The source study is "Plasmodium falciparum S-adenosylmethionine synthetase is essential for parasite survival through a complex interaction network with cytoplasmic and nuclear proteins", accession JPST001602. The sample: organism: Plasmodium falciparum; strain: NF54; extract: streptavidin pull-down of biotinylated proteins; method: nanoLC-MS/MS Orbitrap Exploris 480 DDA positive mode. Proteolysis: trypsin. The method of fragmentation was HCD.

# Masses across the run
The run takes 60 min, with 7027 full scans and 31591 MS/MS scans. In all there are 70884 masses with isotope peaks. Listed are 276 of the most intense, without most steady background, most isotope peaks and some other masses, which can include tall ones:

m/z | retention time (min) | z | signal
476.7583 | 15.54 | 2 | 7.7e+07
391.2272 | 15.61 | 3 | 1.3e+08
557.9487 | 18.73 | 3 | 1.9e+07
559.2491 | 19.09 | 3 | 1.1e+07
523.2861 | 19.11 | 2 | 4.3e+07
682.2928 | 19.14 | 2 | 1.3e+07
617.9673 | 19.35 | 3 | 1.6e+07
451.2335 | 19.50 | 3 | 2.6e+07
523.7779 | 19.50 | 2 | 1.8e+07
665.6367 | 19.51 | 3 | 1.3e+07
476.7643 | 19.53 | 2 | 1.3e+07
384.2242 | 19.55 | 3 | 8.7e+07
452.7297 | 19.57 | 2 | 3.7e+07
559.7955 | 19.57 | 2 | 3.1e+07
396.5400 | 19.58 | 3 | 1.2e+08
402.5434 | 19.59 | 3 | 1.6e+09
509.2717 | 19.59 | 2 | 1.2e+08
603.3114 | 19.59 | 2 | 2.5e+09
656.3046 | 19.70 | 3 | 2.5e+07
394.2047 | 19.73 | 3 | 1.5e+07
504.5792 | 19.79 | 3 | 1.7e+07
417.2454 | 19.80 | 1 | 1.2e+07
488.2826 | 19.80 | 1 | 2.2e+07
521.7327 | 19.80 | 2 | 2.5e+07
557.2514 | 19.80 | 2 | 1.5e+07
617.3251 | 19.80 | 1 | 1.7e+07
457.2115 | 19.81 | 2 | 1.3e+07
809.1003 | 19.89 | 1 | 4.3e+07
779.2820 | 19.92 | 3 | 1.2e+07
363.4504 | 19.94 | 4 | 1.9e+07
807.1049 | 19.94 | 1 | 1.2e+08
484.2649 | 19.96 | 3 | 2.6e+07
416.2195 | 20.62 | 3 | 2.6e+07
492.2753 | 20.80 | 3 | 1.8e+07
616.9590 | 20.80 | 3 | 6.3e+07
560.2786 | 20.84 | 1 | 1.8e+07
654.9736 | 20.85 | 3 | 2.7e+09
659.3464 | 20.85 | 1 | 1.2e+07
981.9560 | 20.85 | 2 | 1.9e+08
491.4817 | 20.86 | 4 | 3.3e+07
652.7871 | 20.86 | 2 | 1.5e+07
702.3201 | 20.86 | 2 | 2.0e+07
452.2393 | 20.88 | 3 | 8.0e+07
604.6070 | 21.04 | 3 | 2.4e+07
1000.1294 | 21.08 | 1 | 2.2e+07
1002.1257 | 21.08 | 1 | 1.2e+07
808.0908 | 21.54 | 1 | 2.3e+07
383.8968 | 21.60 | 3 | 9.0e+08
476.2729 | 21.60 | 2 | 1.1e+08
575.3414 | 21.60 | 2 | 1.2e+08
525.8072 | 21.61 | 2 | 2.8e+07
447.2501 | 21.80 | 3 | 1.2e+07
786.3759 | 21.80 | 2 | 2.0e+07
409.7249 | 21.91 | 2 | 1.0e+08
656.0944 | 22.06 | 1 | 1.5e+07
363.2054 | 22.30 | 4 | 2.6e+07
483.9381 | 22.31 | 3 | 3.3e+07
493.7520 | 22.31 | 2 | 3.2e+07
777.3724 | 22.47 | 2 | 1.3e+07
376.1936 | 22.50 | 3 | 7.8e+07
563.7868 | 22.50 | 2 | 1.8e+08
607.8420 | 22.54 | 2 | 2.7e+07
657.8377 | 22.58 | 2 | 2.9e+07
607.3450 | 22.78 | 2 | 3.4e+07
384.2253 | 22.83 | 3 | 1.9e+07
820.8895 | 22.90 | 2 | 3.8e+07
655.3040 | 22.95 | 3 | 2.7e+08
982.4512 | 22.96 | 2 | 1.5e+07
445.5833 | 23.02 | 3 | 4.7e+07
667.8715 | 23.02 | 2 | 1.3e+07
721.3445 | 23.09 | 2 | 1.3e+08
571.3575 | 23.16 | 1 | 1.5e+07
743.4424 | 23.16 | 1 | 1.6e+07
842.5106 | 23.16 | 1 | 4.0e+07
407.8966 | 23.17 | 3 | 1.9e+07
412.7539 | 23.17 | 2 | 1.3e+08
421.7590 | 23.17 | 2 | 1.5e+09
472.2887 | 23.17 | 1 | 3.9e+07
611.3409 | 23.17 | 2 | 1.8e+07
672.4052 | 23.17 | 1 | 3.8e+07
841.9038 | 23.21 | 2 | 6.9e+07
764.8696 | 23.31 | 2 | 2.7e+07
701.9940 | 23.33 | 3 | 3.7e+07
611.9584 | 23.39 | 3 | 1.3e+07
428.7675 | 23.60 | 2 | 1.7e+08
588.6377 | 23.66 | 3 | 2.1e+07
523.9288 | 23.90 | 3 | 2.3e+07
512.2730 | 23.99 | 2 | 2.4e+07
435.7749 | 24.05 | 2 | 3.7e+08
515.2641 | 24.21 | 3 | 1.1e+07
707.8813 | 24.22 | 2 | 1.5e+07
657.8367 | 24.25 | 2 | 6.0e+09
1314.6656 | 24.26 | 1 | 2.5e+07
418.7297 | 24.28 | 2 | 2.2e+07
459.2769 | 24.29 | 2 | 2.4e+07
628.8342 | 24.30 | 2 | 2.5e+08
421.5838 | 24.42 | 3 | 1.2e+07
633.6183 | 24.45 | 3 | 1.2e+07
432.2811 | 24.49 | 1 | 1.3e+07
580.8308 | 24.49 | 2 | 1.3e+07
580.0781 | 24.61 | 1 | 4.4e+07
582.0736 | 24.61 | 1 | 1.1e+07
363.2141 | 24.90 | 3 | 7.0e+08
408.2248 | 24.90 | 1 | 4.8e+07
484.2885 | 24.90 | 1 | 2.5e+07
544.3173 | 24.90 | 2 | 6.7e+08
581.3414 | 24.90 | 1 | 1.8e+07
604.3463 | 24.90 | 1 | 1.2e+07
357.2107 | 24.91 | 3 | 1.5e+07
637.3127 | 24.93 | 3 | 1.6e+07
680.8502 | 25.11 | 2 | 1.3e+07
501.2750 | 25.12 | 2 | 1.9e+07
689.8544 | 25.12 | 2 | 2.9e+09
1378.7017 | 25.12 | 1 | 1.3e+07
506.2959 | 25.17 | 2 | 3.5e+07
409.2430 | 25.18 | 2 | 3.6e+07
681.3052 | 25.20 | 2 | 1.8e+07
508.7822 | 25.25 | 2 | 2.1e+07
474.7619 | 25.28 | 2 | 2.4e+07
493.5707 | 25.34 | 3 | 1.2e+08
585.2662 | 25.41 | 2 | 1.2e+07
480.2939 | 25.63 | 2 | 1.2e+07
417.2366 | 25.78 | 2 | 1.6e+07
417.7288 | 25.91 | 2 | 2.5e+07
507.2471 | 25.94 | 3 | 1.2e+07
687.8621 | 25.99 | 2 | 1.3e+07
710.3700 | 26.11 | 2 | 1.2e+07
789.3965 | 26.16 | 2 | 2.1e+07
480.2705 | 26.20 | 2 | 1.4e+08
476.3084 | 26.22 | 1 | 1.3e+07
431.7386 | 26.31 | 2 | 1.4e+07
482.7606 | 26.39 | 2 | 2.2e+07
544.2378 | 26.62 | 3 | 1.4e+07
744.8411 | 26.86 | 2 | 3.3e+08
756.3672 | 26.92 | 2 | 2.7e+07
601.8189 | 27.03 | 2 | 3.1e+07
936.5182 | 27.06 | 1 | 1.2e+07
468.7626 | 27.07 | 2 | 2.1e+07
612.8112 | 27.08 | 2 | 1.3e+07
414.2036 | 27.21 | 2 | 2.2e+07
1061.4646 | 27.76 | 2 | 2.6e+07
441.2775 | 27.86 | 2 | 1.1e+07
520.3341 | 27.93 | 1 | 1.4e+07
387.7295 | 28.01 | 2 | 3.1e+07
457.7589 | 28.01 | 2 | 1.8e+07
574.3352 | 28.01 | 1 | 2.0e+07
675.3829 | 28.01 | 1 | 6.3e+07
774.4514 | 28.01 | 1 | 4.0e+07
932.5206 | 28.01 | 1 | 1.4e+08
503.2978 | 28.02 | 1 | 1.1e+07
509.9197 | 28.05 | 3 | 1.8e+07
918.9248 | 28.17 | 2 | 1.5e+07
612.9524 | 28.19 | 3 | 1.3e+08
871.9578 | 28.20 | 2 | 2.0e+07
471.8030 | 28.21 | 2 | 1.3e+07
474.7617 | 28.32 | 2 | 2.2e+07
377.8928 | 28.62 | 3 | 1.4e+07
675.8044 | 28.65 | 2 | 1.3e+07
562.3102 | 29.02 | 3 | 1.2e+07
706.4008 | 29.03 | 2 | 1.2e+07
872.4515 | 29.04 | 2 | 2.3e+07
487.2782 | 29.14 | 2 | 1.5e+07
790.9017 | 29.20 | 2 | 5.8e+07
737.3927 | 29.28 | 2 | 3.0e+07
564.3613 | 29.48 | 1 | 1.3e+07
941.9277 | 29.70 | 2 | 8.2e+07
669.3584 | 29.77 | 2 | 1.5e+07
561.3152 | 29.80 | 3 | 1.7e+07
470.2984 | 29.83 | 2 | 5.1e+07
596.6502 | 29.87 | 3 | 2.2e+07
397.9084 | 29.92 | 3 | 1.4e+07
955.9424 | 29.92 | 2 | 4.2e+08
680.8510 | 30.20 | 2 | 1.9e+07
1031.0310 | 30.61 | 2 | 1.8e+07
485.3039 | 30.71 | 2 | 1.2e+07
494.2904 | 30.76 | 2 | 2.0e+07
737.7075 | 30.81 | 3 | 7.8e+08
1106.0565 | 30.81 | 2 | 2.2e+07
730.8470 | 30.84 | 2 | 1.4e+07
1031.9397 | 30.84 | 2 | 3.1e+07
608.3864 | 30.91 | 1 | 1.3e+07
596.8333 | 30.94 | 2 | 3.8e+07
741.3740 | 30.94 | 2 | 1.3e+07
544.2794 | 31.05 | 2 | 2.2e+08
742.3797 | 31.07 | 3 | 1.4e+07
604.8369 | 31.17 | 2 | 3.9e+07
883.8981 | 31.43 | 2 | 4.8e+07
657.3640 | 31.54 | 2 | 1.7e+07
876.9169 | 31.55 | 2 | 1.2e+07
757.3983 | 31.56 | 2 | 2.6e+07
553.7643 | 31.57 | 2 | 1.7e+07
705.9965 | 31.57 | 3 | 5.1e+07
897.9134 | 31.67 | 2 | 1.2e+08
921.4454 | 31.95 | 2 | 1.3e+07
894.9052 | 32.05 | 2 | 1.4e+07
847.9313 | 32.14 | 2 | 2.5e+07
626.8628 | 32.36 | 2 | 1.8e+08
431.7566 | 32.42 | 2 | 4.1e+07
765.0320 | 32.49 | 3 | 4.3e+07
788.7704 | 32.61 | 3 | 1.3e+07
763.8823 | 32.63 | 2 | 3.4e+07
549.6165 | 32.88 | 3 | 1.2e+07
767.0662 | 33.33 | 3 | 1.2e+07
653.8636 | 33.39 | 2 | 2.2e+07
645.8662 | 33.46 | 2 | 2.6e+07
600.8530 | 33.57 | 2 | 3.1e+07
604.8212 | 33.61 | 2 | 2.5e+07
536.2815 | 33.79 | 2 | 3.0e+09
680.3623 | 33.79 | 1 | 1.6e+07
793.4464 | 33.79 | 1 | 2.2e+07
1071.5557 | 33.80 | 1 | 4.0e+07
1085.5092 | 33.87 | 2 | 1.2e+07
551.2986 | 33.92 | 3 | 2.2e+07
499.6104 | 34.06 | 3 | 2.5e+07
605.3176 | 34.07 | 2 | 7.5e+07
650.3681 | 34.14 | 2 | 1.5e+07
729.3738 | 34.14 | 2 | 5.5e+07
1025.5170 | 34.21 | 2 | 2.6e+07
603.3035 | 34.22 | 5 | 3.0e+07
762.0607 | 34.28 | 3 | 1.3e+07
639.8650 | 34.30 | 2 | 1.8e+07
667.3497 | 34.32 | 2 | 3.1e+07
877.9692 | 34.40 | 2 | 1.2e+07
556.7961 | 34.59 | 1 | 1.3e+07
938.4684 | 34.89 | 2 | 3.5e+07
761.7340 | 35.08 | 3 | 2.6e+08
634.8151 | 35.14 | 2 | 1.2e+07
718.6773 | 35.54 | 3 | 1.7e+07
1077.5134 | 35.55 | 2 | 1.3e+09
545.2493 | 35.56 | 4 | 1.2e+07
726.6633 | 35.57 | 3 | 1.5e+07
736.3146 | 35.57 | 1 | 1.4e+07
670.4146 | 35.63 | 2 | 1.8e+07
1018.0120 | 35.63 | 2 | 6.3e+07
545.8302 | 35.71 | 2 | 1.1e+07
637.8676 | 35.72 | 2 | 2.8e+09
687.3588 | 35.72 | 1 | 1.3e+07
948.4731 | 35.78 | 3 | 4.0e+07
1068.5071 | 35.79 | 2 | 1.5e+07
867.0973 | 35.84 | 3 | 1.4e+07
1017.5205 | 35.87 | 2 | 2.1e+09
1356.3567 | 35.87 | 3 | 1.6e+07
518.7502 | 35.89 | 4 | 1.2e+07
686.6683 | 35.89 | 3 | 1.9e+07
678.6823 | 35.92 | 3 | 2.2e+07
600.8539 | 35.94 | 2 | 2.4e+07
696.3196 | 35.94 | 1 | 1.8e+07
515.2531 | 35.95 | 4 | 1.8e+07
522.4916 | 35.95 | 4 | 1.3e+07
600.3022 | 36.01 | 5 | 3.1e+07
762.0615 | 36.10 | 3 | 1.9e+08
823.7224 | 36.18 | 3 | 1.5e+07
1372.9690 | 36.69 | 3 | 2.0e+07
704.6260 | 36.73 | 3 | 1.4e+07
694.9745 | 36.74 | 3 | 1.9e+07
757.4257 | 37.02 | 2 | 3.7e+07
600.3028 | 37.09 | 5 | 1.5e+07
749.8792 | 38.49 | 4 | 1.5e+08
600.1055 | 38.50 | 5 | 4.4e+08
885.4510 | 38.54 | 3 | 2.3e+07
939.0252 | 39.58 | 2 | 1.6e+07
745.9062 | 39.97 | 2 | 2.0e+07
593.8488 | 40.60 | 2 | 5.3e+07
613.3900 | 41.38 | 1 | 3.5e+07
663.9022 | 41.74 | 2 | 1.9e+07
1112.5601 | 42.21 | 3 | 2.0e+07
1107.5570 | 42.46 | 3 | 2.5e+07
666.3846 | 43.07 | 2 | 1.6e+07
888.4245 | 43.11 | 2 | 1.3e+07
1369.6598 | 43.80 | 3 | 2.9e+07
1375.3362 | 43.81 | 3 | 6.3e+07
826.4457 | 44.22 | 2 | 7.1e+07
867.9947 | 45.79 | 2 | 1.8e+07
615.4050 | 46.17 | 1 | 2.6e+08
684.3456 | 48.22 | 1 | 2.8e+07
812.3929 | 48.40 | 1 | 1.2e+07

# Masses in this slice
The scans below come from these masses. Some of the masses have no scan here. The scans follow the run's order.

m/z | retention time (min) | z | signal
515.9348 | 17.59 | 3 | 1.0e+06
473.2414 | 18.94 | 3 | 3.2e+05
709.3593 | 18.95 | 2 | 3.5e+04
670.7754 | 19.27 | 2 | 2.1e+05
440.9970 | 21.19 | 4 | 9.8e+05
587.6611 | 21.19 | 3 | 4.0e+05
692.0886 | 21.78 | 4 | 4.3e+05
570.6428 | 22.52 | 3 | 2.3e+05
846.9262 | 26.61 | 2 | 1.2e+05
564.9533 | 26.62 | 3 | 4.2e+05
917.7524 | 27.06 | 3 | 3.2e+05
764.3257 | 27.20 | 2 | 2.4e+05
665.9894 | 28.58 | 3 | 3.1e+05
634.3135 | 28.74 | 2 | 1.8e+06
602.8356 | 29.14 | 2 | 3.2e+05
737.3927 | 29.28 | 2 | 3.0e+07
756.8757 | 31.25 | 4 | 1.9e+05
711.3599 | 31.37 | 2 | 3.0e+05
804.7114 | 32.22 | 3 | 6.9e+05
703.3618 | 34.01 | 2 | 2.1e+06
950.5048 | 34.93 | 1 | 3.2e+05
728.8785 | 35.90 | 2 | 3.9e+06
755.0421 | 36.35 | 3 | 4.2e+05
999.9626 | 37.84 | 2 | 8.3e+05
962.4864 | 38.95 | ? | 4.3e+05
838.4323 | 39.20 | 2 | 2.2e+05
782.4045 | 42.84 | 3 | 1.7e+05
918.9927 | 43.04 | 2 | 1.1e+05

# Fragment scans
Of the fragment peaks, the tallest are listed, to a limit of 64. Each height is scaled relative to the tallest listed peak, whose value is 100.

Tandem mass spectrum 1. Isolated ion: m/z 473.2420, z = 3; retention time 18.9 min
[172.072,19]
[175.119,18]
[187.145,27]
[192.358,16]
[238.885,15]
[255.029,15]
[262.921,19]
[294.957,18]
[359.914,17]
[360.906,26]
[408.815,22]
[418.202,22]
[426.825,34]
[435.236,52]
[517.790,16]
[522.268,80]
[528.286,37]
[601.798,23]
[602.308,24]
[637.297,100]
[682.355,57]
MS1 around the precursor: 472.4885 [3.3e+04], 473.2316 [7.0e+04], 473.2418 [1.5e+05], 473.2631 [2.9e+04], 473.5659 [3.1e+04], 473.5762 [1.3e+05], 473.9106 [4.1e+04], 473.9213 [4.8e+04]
Ion assignments:
- y1, 175.119
- y3, 435.236
- y4, 522.268
- y5, 637.297
- b2, 172.072
- b5, 528.286
- b7, 682.355
What it could be:
- GNLKDPGVDSPYR, 99%

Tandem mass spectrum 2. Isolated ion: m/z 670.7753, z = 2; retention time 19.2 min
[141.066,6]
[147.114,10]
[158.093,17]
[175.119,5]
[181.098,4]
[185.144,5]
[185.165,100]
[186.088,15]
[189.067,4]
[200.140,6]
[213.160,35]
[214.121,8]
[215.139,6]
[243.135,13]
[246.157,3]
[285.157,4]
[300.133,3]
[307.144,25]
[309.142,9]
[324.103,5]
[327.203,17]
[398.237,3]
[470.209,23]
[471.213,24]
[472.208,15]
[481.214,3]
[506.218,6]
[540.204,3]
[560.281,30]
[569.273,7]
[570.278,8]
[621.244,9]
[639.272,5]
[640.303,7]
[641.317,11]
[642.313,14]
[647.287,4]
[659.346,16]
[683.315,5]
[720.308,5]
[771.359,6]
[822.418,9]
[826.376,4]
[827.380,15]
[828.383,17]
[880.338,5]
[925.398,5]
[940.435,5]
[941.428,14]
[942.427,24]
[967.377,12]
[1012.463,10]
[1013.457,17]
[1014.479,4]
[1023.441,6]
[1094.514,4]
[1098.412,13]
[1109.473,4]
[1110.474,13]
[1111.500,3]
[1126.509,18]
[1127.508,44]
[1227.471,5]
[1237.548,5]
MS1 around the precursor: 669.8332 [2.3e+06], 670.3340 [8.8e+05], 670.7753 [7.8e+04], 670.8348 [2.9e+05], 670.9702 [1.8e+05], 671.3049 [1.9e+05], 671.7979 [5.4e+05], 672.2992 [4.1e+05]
Ion assignments:
- y1, 175.119
- y4, 506.218
- y7, 880.338
- y8, 967.377
- y9, 1098.412
- y10, 1227.471
- b2, 243.135
- b5, 621.244
- b6, 720.308
- y1-NH3, 158.093
- a2, 215.139
What it could be:
- IEMSC[Carbamidomethyl]VDNC[Carbamidomethyl]GR, 90%

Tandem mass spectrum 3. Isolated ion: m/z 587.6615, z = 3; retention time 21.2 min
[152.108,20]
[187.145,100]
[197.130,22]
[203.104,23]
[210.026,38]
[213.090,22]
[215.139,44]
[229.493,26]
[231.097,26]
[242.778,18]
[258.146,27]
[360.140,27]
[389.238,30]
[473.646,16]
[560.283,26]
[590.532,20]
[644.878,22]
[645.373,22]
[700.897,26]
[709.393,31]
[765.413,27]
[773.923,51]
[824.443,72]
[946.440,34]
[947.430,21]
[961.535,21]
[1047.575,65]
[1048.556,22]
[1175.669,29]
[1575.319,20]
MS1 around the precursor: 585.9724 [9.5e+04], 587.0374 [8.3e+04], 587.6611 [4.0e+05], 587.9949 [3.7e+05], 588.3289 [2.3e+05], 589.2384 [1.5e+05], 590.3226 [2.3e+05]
Ion assignments:
- y3, 389.238
- y9, 1047.575
- y10, 1175.669
- y11++, 644.878
- y12++, 709.393
- y13++, 773.923
- y14++, 824.443
- b2, 215.139
- y2-H2O, 258.146
- y12-NH3++, 700.897
- y13-NH3++, 765.413
- b2-H2O, 197.130
- a2, 187.145
- TE-CO internal, 203.104
- TE internal, 231.097
- TEE internal, 360.140
- y11++ M+1, 645.373
What it could be:
- LTEEIKSSENKILEK, 99%

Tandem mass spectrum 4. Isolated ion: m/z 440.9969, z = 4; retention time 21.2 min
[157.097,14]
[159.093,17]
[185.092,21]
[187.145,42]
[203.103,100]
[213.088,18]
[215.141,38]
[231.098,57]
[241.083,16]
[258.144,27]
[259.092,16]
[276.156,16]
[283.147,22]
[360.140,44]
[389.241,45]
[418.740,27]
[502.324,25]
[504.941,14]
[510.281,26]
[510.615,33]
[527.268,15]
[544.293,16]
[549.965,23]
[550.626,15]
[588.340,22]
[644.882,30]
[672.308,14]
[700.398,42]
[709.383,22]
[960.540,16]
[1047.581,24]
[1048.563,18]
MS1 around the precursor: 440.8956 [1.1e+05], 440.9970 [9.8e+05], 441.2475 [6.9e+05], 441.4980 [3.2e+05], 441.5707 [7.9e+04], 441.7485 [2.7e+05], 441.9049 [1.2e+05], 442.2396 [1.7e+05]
Same neutral mass as scan 3, in a different charge state and at about the same time. Shared peaks include scan 3's b2, y3, y9 and y11++.
Ion assignments:
- y2, 276.156
- y3, 389.241
- y4, 502.324
- y8, 960.540
- y9, 1047.581
- y10++, 588.340
- y11++, 644.882
- y14+++, 549.965
- b2, 215.141
- y2-H2O, 258.144
- y12-H2O++, 700.398
- a2, 187.145
- TE-CO internal, 203.103
- TE-H2O internal, 213.088
- TE internal, 231.098
- EE-H2O internal, 241.083
- EE internal, 259.092
- TEE internal, 360.140
What it could be:
- LTEEIKSSENKILEK, 99%

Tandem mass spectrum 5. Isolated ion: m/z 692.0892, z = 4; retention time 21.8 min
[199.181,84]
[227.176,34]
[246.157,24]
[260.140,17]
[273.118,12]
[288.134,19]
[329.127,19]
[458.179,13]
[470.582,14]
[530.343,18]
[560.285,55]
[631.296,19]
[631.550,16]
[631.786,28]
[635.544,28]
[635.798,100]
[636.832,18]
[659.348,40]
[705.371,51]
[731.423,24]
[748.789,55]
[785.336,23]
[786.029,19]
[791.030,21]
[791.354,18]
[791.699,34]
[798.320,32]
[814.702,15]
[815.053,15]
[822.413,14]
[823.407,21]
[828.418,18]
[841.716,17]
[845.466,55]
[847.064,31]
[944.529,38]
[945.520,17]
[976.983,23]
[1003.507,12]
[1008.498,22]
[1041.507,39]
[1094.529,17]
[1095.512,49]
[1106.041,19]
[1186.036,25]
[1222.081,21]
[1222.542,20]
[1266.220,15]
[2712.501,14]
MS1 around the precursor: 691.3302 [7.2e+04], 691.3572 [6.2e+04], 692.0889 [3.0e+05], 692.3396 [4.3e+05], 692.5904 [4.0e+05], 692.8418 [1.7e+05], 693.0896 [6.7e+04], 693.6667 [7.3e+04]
Ion assignments:
- y4, 530.343
- y6, 731.423
- y7, 845.466
- y8, 944.529
- y11++, 636.832
- y12++, 705.371
- y12+++, 470.582
- y17++, 976.983
- y18++, 1041.507
- y19++, 1106.041
- y20++, 1186.036
- y20+++, 791.030
- y21+++, 814.702
- y22+++, 847.064
- y22++++, 635.544
- b2, 227.176
- a2, 199.181
- PAC[Carbamidomethyl] internal, 329.127
What it could be:
- ILPAC[Carbamidomethyl]EENDNSIHDNVVNSNNIKR, 99%

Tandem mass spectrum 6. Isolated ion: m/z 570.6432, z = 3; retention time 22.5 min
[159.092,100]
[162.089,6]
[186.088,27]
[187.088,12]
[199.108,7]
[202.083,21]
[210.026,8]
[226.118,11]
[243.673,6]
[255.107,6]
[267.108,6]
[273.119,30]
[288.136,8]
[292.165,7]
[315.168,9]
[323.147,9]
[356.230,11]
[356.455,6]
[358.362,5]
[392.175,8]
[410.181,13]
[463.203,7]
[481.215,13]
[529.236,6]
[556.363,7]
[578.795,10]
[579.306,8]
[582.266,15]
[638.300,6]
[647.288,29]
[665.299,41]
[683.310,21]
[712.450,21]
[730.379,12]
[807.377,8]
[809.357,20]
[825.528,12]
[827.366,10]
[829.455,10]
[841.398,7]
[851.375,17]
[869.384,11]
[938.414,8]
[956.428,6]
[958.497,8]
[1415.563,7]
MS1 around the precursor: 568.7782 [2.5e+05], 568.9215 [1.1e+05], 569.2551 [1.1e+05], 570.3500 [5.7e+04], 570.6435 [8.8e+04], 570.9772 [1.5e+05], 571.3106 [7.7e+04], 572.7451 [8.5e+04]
Ion assignments:
- y5, 730.379
- y6, 829.455
- y7, 958.497
- y9++, 578.795
- b3, 356.230
- b2-NH3, 226.118
What it could be:
- NKLPTPTEVYEYKK, 90%

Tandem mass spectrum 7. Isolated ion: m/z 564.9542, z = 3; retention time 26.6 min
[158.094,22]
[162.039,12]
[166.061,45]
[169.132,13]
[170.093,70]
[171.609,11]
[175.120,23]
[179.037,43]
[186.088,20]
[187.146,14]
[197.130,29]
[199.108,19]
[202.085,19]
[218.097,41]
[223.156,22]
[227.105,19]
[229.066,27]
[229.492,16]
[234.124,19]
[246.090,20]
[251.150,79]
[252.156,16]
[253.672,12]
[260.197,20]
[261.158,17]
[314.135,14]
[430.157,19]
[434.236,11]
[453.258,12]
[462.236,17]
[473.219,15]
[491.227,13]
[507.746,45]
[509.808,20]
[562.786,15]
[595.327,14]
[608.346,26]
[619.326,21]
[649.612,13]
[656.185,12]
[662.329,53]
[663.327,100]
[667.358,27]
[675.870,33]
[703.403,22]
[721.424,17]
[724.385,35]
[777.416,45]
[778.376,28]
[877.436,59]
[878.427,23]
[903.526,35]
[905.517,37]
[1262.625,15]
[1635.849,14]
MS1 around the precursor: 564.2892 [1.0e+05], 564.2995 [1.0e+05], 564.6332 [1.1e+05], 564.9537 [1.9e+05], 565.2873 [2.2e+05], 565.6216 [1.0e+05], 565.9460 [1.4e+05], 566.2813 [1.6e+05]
Ion assignments:
- y2, 261.158
- y6, 777.416
- y7, 905.517
- y7++, 453.258
- y8++, 509.808
- y11++, 667.358
- y12++, 724.385
- b2, 246.090
- b2-NH3, 229.066
- a2, 218.097
What it could be:
- NMNAEDIKLFQQNK, 90%

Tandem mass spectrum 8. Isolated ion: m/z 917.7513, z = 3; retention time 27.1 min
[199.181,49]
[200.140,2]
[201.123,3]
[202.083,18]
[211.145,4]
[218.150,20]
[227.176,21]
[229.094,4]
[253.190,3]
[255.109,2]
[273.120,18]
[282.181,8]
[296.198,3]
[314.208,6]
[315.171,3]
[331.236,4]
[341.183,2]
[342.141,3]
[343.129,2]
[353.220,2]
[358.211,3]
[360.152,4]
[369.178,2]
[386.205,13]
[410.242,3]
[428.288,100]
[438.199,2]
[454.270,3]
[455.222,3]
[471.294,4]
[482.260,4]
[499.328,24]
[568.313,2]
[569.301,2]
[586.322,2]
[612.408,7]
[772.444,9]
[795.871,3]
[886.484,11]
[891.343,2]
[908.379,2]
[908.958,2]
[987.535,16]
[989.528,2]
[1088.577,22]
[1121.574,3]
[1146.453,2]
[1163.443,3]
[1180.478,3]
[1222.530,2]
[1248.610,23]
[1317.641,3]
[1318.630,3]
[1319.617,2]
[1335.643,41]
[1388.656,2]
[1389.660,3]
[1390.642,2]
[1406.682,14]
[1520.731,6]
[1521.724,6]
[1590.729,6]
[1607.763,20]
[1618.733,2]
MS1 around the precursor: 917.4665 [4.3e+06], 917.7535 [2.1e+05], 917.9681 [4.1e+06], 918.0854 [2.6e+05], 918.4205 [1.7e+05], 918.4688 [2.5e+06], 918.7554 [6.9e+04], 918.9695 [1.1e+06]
Ion assignments:
- y10, 1121.574
- y12, 1335.643
- y13, 1406.682
- b2, 229.094
- y12-H2O, 1317.641
- y12-NH3, 1318.630
- y13-NH3, 1389.660
What it could be:
- NNVDDLDSDVEEADVTEESAVETKK, 60%
Probably co-isolated: IISNASC[Carbamidomethyl]TTNC[Carbamidomethyl]LAPLAK, charge 2, m/z 917.47; its peaks: y2 218.150, b2 227.176, b3 314.208, y3 331.236, y4 428.288, b6 586.322, y6 612.408, y7 772.444, y8 886.484, y9 987.535, y10 1088.577, y11 1248.610

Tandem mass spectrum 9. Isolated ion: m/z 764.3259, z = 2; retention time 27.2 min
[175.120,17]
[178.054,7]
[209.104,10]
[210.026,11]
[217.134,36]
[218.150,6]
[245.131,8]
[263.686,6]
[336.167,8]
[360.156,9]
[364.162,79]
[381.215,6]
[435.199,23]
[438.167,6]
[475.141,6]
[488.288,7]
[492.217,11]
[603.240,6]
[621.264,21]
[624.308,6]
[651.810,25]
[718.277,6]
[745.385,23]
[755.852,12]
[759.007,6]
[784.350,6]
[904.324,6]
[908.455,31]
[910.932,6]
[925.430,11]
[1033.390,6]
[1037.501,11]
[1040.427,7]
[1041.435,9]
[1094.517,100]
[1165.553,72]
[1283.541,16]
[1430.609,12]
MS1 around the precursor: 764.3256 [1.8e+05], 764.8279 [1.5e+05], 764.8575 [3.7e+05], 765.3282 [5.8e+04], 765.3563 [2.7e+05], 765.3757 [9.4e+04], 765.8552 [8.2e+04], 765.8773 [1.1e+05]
Ion assignments:
- y2, 218.150
- y3, 381.215
- y5, 624.308
- y8, 1040.427
- y10, 1283.541
- y11, 1430.609
- b2, 245.131
- b3, 360.156
- b5, 603.240
- b6, 718.277
- b8, 1033.390
- a2, 217.134
- y8 M+1, 1041.435
What it could be:
- PFDQDDWENYAK, 99%

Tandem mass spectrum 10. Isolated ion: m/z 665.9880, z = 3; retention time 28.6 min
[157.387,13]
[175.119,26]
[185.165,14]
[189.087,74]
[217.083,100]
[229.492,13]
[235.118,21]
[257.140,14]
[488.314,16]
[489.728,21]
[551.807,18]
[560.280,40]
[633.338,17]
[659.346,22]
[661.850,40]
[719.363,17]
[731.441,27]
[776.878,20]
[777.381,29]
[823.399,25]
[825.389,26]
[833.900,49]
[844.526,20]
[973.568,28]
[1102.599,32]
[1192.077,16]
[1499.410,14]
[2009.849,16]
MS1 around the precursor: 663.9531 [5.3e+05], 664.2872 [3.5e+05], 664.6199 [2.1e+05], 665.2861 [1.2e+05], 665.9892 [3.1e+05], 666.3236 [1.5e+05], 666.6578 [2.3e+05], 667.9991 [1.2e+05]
Ion assignments:
- y1, 175.119
- y4, 488.314
- y6, 731.441
- y7, 844.526
- y8, 973.568
- y9++, 551.807
- y10++, 633.338
- y11++, 661.850
- y12++, 719.363
- y13++, 776.878
- y14++, 833.900
- b2, 217.083
- y14-NH3++, 825.389
- a2, 189.087
- y13++ M+1, 777.381
What it could be:
- SELNDDGYEEIDKTVLR, 99%

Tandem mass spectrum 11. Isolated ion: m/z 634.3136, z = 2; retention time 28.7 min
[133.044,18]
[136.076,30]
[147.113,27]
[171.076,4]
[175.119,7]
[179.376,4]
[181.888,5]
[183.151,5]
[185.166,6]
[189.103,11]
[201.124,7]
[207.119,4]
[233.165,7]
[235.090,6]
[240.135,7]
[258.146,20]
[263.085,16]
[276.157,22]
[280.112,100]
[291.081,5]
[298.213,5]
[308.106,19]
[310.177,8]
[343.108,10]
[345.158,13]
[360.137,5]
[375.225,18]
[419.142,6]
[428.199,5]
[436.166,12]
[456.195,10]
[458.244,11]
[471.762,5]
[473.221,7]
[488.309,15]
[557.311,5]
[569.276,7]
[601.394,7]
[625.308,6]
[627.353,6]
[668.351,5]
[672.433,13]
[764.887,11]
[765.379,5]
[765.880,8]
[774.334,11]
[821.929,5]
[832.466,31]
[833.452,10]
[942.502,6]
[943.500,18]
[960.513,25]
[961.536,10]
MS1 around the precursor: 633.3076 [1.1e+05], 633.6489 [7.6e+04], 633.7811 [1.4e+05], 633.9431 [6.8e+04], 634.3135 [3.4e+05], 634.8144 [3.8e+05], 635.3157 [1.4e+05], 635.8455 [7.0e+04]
Ion assignments:
- y1, 147.113
- y2, 276.157
- y3, 375.225
- y4, 488.309
- y5, 601.394
- y6, 672.433
- y7, 832.466
- y8, 960.513
- b2, 308.106
- b3, 436.166
- y2-H2O, 258.146
- y8-H2O, 942.502
- y8-NH3, 943.500
- y8-H2O++, 471.762
- b3-NH3, 419.142
- a1, 133.044
- a2, 280.112
- prec-H2O++, 625.308
- ALL internal, 298.213
- C[Carbamidomethyl]AL internal, 345.158
- QC[Carbamidomethyl]A internal, 360.137
- C[Carbamidomethyl]ALL internal, 458.244
- QC[Carbamidomethyl]AL internal, 473.221
What it could be:
- C[Carbamidomethyl]FQC[Carbamidomethyl]ALLVEK, 99%

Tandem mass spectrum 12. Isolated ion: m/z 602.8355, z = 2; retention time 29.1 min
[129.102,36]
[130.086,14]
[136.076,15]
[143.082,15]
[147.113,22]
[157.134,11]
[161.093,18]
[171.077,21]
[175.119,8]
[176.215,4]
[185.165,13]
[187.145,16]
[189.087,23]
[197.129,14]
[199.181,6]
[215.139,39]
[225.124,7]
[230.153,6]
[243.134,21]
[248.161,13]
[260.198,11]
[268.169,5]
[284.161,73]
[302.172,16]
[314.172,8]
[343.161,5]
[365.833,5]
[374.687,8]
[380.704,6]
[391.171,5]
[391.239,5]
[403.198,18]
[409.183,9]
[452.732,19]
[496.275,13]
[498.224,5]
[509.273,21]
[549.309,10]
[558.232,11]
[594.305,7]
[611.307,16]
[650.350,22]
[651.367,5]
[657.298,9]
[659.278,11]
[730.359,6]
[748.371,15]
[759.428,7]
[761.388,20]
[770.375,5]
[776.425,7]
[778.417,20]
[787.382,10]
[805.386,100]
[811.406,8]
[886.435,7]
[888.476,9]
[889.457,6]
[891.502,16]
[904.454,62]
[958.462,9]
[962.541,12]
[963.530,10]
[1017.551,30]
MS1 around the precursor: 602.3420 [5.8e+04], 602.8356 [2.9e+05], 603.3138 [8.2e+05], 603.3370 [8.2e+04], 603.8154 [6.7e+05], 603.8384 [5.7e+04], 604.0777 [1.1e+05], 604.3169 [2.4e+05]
Ion assignments:
- y1, 147.113
- y2, 260.198
- y3, 391.239
- y5, 549.309
- y6, 650.350
- y7, 778.417
- y8, 891.502
- y9, 962.541
- b2, 243.134
- b3, 314.172
- y1-H2O, 129.102
- y1-NH3, 130.086
- y7-NH3, 761.388
- y7-H2O++, 380.704
- b2-H2O, 225.124
- a2, 215.139
What it could be:
- ELALQTSAMIK, 99%
Probably co-isolated: STLVGHDTFTK, charge 2, m/z 603.31; its peaks: b2 189.087, y2 248.161, b3 302.172, y4 496.275, y5 611.307, y7 805.386, y8 904.454, b9 958.462

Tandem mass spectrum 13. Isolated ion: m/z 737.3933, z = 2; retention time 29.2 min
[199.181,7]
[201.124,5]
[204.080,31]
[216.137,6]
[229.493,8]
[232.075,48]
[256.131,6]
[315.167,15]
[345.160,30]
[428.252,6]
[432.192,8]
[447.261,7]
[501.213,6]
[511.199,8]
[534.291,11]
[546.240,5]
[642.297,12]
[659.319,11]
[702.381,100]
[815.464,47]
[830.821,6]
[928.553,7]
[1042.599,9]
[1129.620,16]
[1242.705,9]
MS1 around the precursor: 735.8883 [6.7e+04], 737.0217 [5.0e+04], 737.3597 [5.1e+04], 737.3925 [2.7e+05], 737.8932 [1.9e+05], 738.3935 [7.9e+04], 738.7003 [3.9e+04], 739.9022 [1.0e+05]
Ion assignments:
- y5, 447.261
- y6, 534.291
- y8, 702.381
- y9, 815.464
- y10, 928.553
- y11, 1042.599
- y12, 1129.620
- y13, 1242.705
- b2, 232.075
- b3, 345.160
- b4, 432.192
- b5, 546.240
- b6, 659.319
- y2-NH3, 201.124
- b6-NH3, 642.297
- a2, 204.080
- PAS internal, 256.131
- LSN internal, 315.167
- LSNI internal, 428.252
What it could be:
- C[Carbamidomethyl]ALSNIIPASTGAAK, 99%

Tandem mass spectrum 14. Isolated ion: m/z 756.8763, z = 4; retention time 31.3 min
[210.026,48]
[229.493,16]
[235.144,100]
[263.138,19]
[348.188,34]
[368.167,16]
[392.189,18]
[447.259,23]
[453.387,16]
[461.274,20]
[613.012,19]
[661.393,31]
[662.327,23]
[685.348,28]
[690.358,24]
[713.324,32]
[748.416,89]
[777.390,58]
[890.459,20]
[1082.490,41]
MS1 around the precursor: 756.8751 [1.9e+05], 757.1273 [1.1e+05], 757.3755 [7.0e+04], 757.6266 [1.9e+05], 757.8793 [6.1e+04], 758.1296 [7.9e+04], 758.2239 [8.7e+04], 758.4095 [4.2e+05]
Ion assignments:
- y3, 348.188
- y4, 461.274
- y6, 661.393
- y7, 748.416
- b2, 263.138
- b3, 392.189
- b18++, 1082.490
- a2, 235.144
What it could be:
- YVELNVMDEKKPETEDENISSLINSK, 90%

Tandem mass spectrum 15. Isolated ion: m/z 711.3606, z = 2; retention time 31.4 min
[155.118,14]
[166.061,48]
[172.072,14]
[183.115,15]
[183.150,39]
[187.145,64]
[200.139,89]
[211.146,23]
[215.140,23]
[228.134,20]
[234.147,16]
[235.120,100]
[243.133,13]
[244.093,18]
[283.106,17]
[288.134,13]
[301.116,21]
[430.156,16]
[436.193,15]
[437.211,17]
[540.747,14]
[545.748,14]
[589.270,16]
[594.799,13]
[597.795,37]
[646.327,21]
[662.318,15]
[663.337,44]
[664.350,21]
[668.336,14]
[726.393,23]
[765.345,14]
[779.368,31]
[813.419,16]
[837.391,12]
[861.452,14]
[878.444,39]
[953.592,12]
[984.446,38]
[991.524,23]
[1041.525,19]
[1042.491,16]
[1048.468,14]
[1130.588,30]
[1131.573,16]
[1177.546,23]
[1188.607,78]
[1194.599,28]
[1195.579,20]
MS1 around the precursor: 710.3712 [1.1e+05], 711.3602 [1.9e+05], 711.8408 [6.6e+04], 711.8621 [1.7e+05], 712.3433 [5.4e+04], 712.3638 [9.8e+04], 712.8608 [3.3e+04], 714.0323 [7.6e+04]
Ion assignments:
- y2, 234.147
- y7, 837.391
- y8, 984.446
- y10, 1194.599
- y10++, 597.795
- b2, 228.134
- y9-NH3++, 540.747
- y10-CH4SO, 1130.588
- y10-NH3, 1177.546
- y10-NH3++, 589.270
- b7-H2O, 813.419
- a2, 200.139
What it could be:
- NIPLFM[Oxidation]VQNDSK, 90%

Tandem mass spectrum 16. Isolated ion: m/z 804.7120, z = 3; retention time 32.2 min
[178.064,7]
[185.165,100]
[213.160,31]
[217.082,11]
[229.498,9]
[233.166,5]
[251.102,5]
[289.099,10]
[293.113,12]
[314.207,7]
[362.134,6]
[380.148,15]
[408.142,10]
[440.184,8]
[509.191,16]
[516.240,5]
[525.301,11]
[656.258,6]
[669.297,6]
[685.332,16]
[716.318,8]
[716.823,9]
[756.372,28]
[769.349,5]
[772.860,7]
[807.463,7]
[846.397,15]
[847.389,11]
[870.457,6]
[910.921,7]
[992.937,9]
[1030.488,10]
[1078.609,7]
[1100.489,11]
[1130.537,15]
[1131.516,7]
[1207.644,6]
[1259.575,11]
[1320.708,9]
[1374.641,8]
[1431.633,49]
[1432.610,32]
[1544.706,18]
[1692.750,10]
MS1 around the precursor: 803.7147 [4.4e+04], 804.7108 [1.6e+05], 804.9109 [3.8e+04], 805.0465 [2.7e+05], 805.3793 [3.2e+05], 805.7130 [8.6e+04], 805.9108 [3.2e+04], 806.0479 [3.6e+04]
Ion assignments:
- y4, 525.301
- y5, 685.332
- y6, 756.372
- y9, 1130.537
- y10, 1259.575
- y12, 1431.633
- y12++, 716.318
- y13, 1544.706
- y13++, 772.860
- y14++, 846.397
- y15++, 910.921
- y18++, 1100.489
- b2, 213.160
- b3, 314.207
- a2, 185.165
- TD internal, 217.082
- SY internal, 251.102
- YE internal, 293.113
- TDY-H2O internal, 362.134
- TDY internal, 380.148
- DYE internal, 408.142
- YEF internal, 440.184
- TDYE internal, 509.191
- y12++ M+1, 716.823
What it could be:
- LVTDYEFLGDETC[Carbamidomethyl]IAC[Carbamidomethyl]SYKK, 99%

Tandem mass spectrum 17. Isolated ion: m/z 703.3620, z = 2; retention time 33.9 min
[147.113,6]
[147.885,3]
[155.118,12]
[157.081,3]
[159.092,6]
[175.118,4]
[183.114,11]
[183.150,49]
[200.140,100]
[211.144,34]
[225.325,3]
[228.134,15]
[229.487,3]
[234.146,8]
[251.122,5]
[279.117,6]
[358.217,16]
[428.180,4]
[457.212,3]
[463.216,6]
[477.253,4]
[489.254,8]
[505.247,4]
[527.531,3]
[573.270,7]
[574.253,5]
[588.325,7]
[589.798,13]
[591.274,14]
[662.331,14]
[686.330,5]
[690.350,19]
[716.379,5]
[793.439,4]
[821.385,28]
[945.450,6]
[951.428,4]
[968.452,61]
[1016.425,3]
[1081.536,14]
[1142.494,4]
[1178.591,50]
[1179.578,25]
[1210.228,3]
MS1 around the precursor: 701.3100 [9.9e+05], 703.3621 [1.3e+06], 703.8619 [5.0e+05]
Against scan 15, the neutral mass is about 16.00 Da lighter. Shared peaks include scan 15's b2 and y2. Shifted by that mass, divided by the ion's charge: scan 15's y7 to 821.385, y8 to 968.452, y10 to 1178.591, y10++ to 589.798.
Ion assignments:
- y1, 147.113
- y2, 234.146
- y4, 463.216
- y5, 591.274
- y7, 821.385
- y8, 968.452
- y9, 1081.536
- y10, 1178.591
- y10++, 589.798
- b2, 228.134
- b6, 716.379
- y5-H2O, 573.270
- y5-NH3, 574.253
- y8-NH3, 951.428
- a2, 200.140
- IP-CO internal, 183.150
- IP internal, 211.144
- FM-CO internal, 251.122
- FM internal, 279.117
- PLFM internal, 489.254
- PLFMV internal, 588.325
What it could be:
- NIPLFMVQNDSK, 99%

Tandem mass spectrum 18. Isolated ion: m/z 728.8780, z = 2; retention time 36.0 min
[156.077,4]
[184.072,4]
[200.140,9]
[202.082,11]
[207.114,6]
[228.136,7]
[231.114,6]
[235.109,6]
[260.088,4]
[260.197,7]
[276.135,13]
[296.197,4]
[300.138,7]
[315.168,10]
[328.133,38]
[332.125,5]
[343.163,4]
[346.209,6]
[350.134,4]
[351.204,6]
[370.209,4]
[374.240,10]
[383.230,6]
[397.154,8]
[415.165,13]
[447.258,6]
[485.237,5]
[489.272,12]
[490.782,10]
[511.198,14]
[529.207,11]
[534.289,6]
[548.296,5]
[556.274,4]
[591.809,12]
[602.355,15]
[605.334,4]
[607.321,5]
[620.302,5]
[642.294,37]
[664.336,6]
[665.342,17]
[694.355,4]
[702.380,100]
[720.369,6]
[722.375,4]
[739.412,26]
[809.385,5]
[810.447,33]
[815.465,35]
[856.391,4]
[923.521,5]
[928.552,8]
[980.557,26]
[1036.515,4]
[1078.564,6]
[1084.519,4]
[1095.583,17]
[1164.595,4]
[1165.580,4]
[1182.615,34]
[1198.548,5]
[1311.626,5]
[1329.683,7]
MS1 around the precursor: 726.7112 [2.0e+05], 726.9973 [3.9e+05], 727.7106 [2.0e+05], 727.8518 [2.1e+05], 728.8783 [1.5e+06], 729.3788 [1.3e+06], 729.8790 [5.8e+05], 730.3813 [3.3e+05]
Relative to scan 13, this peptide measures about 17.03 Da lighter. Recurring here: scan 13's y5, y6, y8, y9 and y10. Moved by the same mass: scan 13's b3 to 328.133, b4 to 415.165, b5 to 529.207, b6 to 642.294.
Ion assignments:
- y4, 346.209
- y5, 447.258
- y6, 534.289
- y7, 605.334
- y8, 702.380
- y9, 815.465
- y10, 928.552
- b3, 328.133
- b4, 415.165
- b5, 529.207
- b6, 642.294
- y2-H2O, 200.140
- b4-H2O, 397.154
- b5-H2O, 511.198
- a3, 300.138
- prec-NH3++, 720.369
- SN-H2O internal, 184.072
- SN internal, 202.082
- NI internal, 228.136
- LSN internal, 315.168
- PASTGA internal, 485.237
What it could be:
- C[Pyro-carbamidomethyl]ALSNIIPASTGAAK, 70%

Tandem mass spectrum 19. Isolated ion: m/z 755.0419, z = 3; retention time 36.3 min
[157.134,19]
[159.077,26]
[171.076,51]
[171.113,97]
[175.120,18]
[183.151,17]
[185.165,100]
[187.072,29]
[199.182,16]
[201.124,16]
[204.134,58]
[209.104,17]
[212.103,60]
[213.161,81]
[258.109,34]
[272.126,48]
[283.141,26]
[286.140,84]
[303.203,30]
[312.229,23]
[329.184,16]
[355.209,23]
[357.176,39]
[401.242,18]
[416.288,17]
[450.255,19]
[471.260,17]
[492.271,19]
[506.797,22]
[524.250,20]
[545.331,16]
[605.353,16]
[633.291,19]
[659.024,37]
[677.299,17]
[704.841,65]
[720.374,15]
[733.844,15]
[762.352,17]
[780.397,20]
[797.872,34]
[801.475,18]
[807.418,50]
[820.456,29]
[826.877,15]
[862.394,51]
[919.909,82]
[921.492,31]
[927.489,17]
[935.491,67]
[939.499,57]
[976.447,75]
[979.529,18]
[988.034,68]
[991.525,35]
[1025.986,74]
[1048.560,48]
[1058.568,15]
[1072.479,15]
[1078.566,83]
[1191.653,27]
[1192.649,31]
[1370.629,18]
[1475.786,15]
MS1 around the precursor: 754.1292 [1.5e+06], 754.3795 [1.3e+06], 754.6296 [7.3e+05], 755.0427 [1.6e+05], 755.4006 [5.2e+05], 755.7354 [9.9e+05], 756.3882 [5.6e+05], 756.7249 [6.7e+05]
Ion assignments:
- y1, 175.120
- y7, 801.475
- y7++, 401.242
- y12++, 704.841
- y13++, 762.352
- y14++, 797.872
- y15++, 862.394
- y16++, 919.909
- y17++, 976.447
- y18++, 1025.986
- b2, 213.161
- b3, 312.229
- a2, 185.165
What it could be:
- LVVLDEADMMTEDAQSALRR, 90%
Probably co-isolated: VADALTNAVAHVDDM[Oxidation]PNALSALSDLHAHK, charge 4, m/z 753.88; its peaks: b2 171.113, b3 286.140, y3 355.209, b4 357.176, y4 492.271, y5 605.353, y7 807.418, y10 1078.566, y11 1191.653

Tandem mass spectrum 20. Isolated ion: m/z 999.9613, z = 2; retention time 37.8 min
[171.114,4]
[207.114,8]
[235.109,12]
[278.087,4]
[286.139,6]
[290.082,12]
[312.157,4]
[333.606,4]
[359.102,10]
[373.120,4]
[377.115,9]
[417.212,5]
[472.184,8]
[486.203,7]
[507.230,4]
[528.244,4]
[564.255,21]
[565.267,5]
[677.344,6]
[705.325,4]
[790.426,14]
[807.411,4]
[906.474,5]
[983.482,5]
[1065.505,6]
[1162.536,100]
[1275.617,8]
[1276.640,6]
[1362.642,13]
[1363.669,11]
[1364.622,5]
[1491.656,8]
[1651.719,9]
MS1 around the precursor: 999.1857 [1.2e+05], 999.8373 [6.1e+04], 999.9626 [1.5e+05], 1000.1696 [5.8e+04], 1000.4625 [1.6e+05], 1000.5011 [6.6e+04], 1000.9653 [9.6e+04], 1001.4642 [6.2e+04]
Ion assignments:
- y4, 507.230
- y5, 564.255
- y6, 677.344
- y7, 790.426
- y10, 1162.536
- y11, 1275.617
- y12, 1362.642
- y14, 1651.719
- b2, 235.109
- a2, 207.114
- IG internal, 171.114
- C[Carbamidomethyl]E internal, 290.082
- C[Carbamidomethyl]ES-H2O internal, 359.102
- PC[Carbamidomethyl]D internal, 373.120
- C[Carbamidomethyl]ES internal, 377.115
- LPC[Carbamidomethyl]D internal, 486.203
What it could be:
- SFIC[Carbamidomethyl]ESLPC[Carbamidomethyl]DLIGMNSR, 99%

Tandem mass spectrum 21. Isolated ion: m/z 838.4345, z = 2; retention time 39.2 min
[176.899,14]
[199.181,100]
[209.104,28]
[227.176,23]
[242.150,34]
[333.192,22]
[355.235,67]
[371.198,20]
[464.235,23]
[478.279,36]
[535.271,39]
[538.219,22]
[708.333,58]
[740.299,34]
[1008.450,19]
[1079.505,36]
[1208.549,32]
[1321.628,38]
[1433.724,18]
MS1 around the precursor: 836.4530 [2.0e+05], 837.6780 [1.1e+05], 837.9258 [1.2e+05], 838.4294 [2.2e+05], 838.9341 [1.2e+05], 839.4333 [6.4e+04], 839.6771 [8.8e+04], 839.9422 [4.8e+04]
Ion assignments:
- y2, 333.192
- y3, 464.235
- y4, 535.271
- y8, 1008.450
- y9, 1079.505
- y10, 1208.549
- y11, 1321.628
- b2, 227.176
- b3, 355.235
- a2, 199.181
- IQ internal, 242.150
What it could be:
- IIQLEAAC[Carbamidomethyl]ELAMWK, 99%

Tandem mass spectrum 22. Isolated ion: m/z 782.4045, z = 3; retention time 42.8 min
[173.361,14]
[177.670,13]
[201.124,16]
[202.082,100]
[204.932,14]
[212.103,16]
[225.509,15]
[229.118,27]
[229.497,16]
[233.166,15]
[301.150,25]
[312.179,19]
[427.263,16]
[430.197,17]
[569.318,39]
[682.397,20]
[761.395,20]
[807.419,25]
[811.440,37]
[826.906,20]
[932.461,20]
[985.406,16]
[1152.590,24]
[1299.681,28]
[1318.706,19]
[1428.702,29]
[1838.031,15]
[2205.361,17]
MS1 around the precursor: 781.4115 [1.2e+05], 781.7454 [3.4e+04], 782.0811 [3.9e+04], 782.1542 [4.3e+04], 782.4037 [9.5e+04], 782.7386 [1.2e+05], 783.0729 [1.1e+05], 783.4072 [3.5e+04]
Ion assignments:
- y2, 312.179
- y5, 569.318
- y6, 682.397
- y7, 811.440
- y10, 1152.590
- y11, 1299.681
- y12, 1428.702
- b2, 202.082
- b3, 301.150
- b4, 430.197
- IS internal, 201.124
- VE internal, 229.118
What it could be:
- SNVEVFLQEFNNLEISAVHR, 99%

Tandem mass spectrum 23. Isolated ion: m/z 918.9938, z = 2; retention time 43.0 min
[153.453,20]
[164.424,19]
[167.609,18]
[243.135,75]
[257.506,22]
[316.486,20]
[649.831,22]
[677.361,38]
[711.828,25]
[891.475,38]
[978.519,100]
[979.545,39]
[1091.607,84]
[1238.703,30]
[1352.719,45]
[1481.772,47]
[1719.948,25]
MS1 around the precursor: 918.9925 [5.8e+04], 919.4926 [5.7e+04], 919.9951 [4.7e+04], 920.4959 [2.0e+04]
Ion assignments:
- y6, 677.361
- y8, 891.475
- y9, 978.519
- y10, 1091.607
- y12, 1352.719
- y13, 1481.772
- b2, 243.135
What it could be:
- IEIENFISTINSTISR, 90%

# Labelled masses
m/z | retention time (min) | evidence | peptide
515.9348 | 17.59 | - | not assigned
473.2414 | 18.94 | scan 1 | GNLKDPGVDSPYR
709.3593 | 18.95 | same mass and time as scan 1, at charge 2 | GNLKDPGVDSPYR
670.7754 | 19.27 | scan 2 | IEMSC[Carbamidomethyl]VDNC[Carbamidomethyl]GR
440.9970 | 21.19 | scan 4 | LTEEIKSSENKILEK
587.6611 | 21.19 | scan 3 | LTEEIKSSENKILEK
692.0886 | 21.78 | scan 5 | ILPAC[Carbamidomethyl]EENDNSIHDNVVNSNNIKR
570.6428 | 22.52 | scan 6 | NKLPTPTEVYEYKK
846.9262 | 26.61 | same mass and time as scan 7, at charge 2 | NMNAEDIKLFQQNK
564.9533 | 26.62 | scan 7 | NMNAEDIKLFQQNK
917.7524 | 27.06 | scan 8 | NNVDDLDSDVEEADVTEESAVETKK (uncertain)
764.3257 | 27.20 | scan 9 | PFDQDDWENYAK
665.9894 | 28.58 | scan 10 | SELNDDGYEEIDKTVLR
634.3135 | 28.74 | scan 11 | C[Carbamidomethyl]FQC[Carbamidomethyl]ALLVEK
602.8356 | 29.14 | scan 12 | ELALQTSAMIK
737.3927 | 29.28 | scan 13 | C[Carbamidomethyl]ALSNIIPASTGAAK
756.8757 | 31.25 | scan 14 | YVELNVMDEKKPETEDENISSLINSK
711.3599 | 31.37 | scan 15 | NIPLFM[Oxidation]VQNDSK
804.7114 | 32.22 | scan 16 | LVTDYEFLGDETC[Carbamidomethyl]IAC[Carbamidomethyl]SYKK
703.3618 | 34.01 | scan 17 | NIPLFMVQNDSK
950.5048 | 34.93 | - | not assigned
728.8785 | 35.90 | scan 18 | C[Pyro-carbamidomethyl]ALSNIIPASTGAAK (uncertain)
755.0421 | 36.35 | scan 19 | LVVLDEADMMTEDAQSALRR
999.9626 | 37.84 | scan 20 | SFIC[Carbamidomethyl]ESLPC[Carbamidomethyl]DLIGMNSR
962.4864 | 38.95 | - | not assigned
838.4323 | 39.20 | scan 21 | IIQLEAAC[Carbamidomethyl]ELAMWK
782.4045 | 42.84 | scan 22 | SNVEVFLQEFNNLEISAVHR
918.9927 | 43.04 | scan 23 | IEIENFISTINSTISR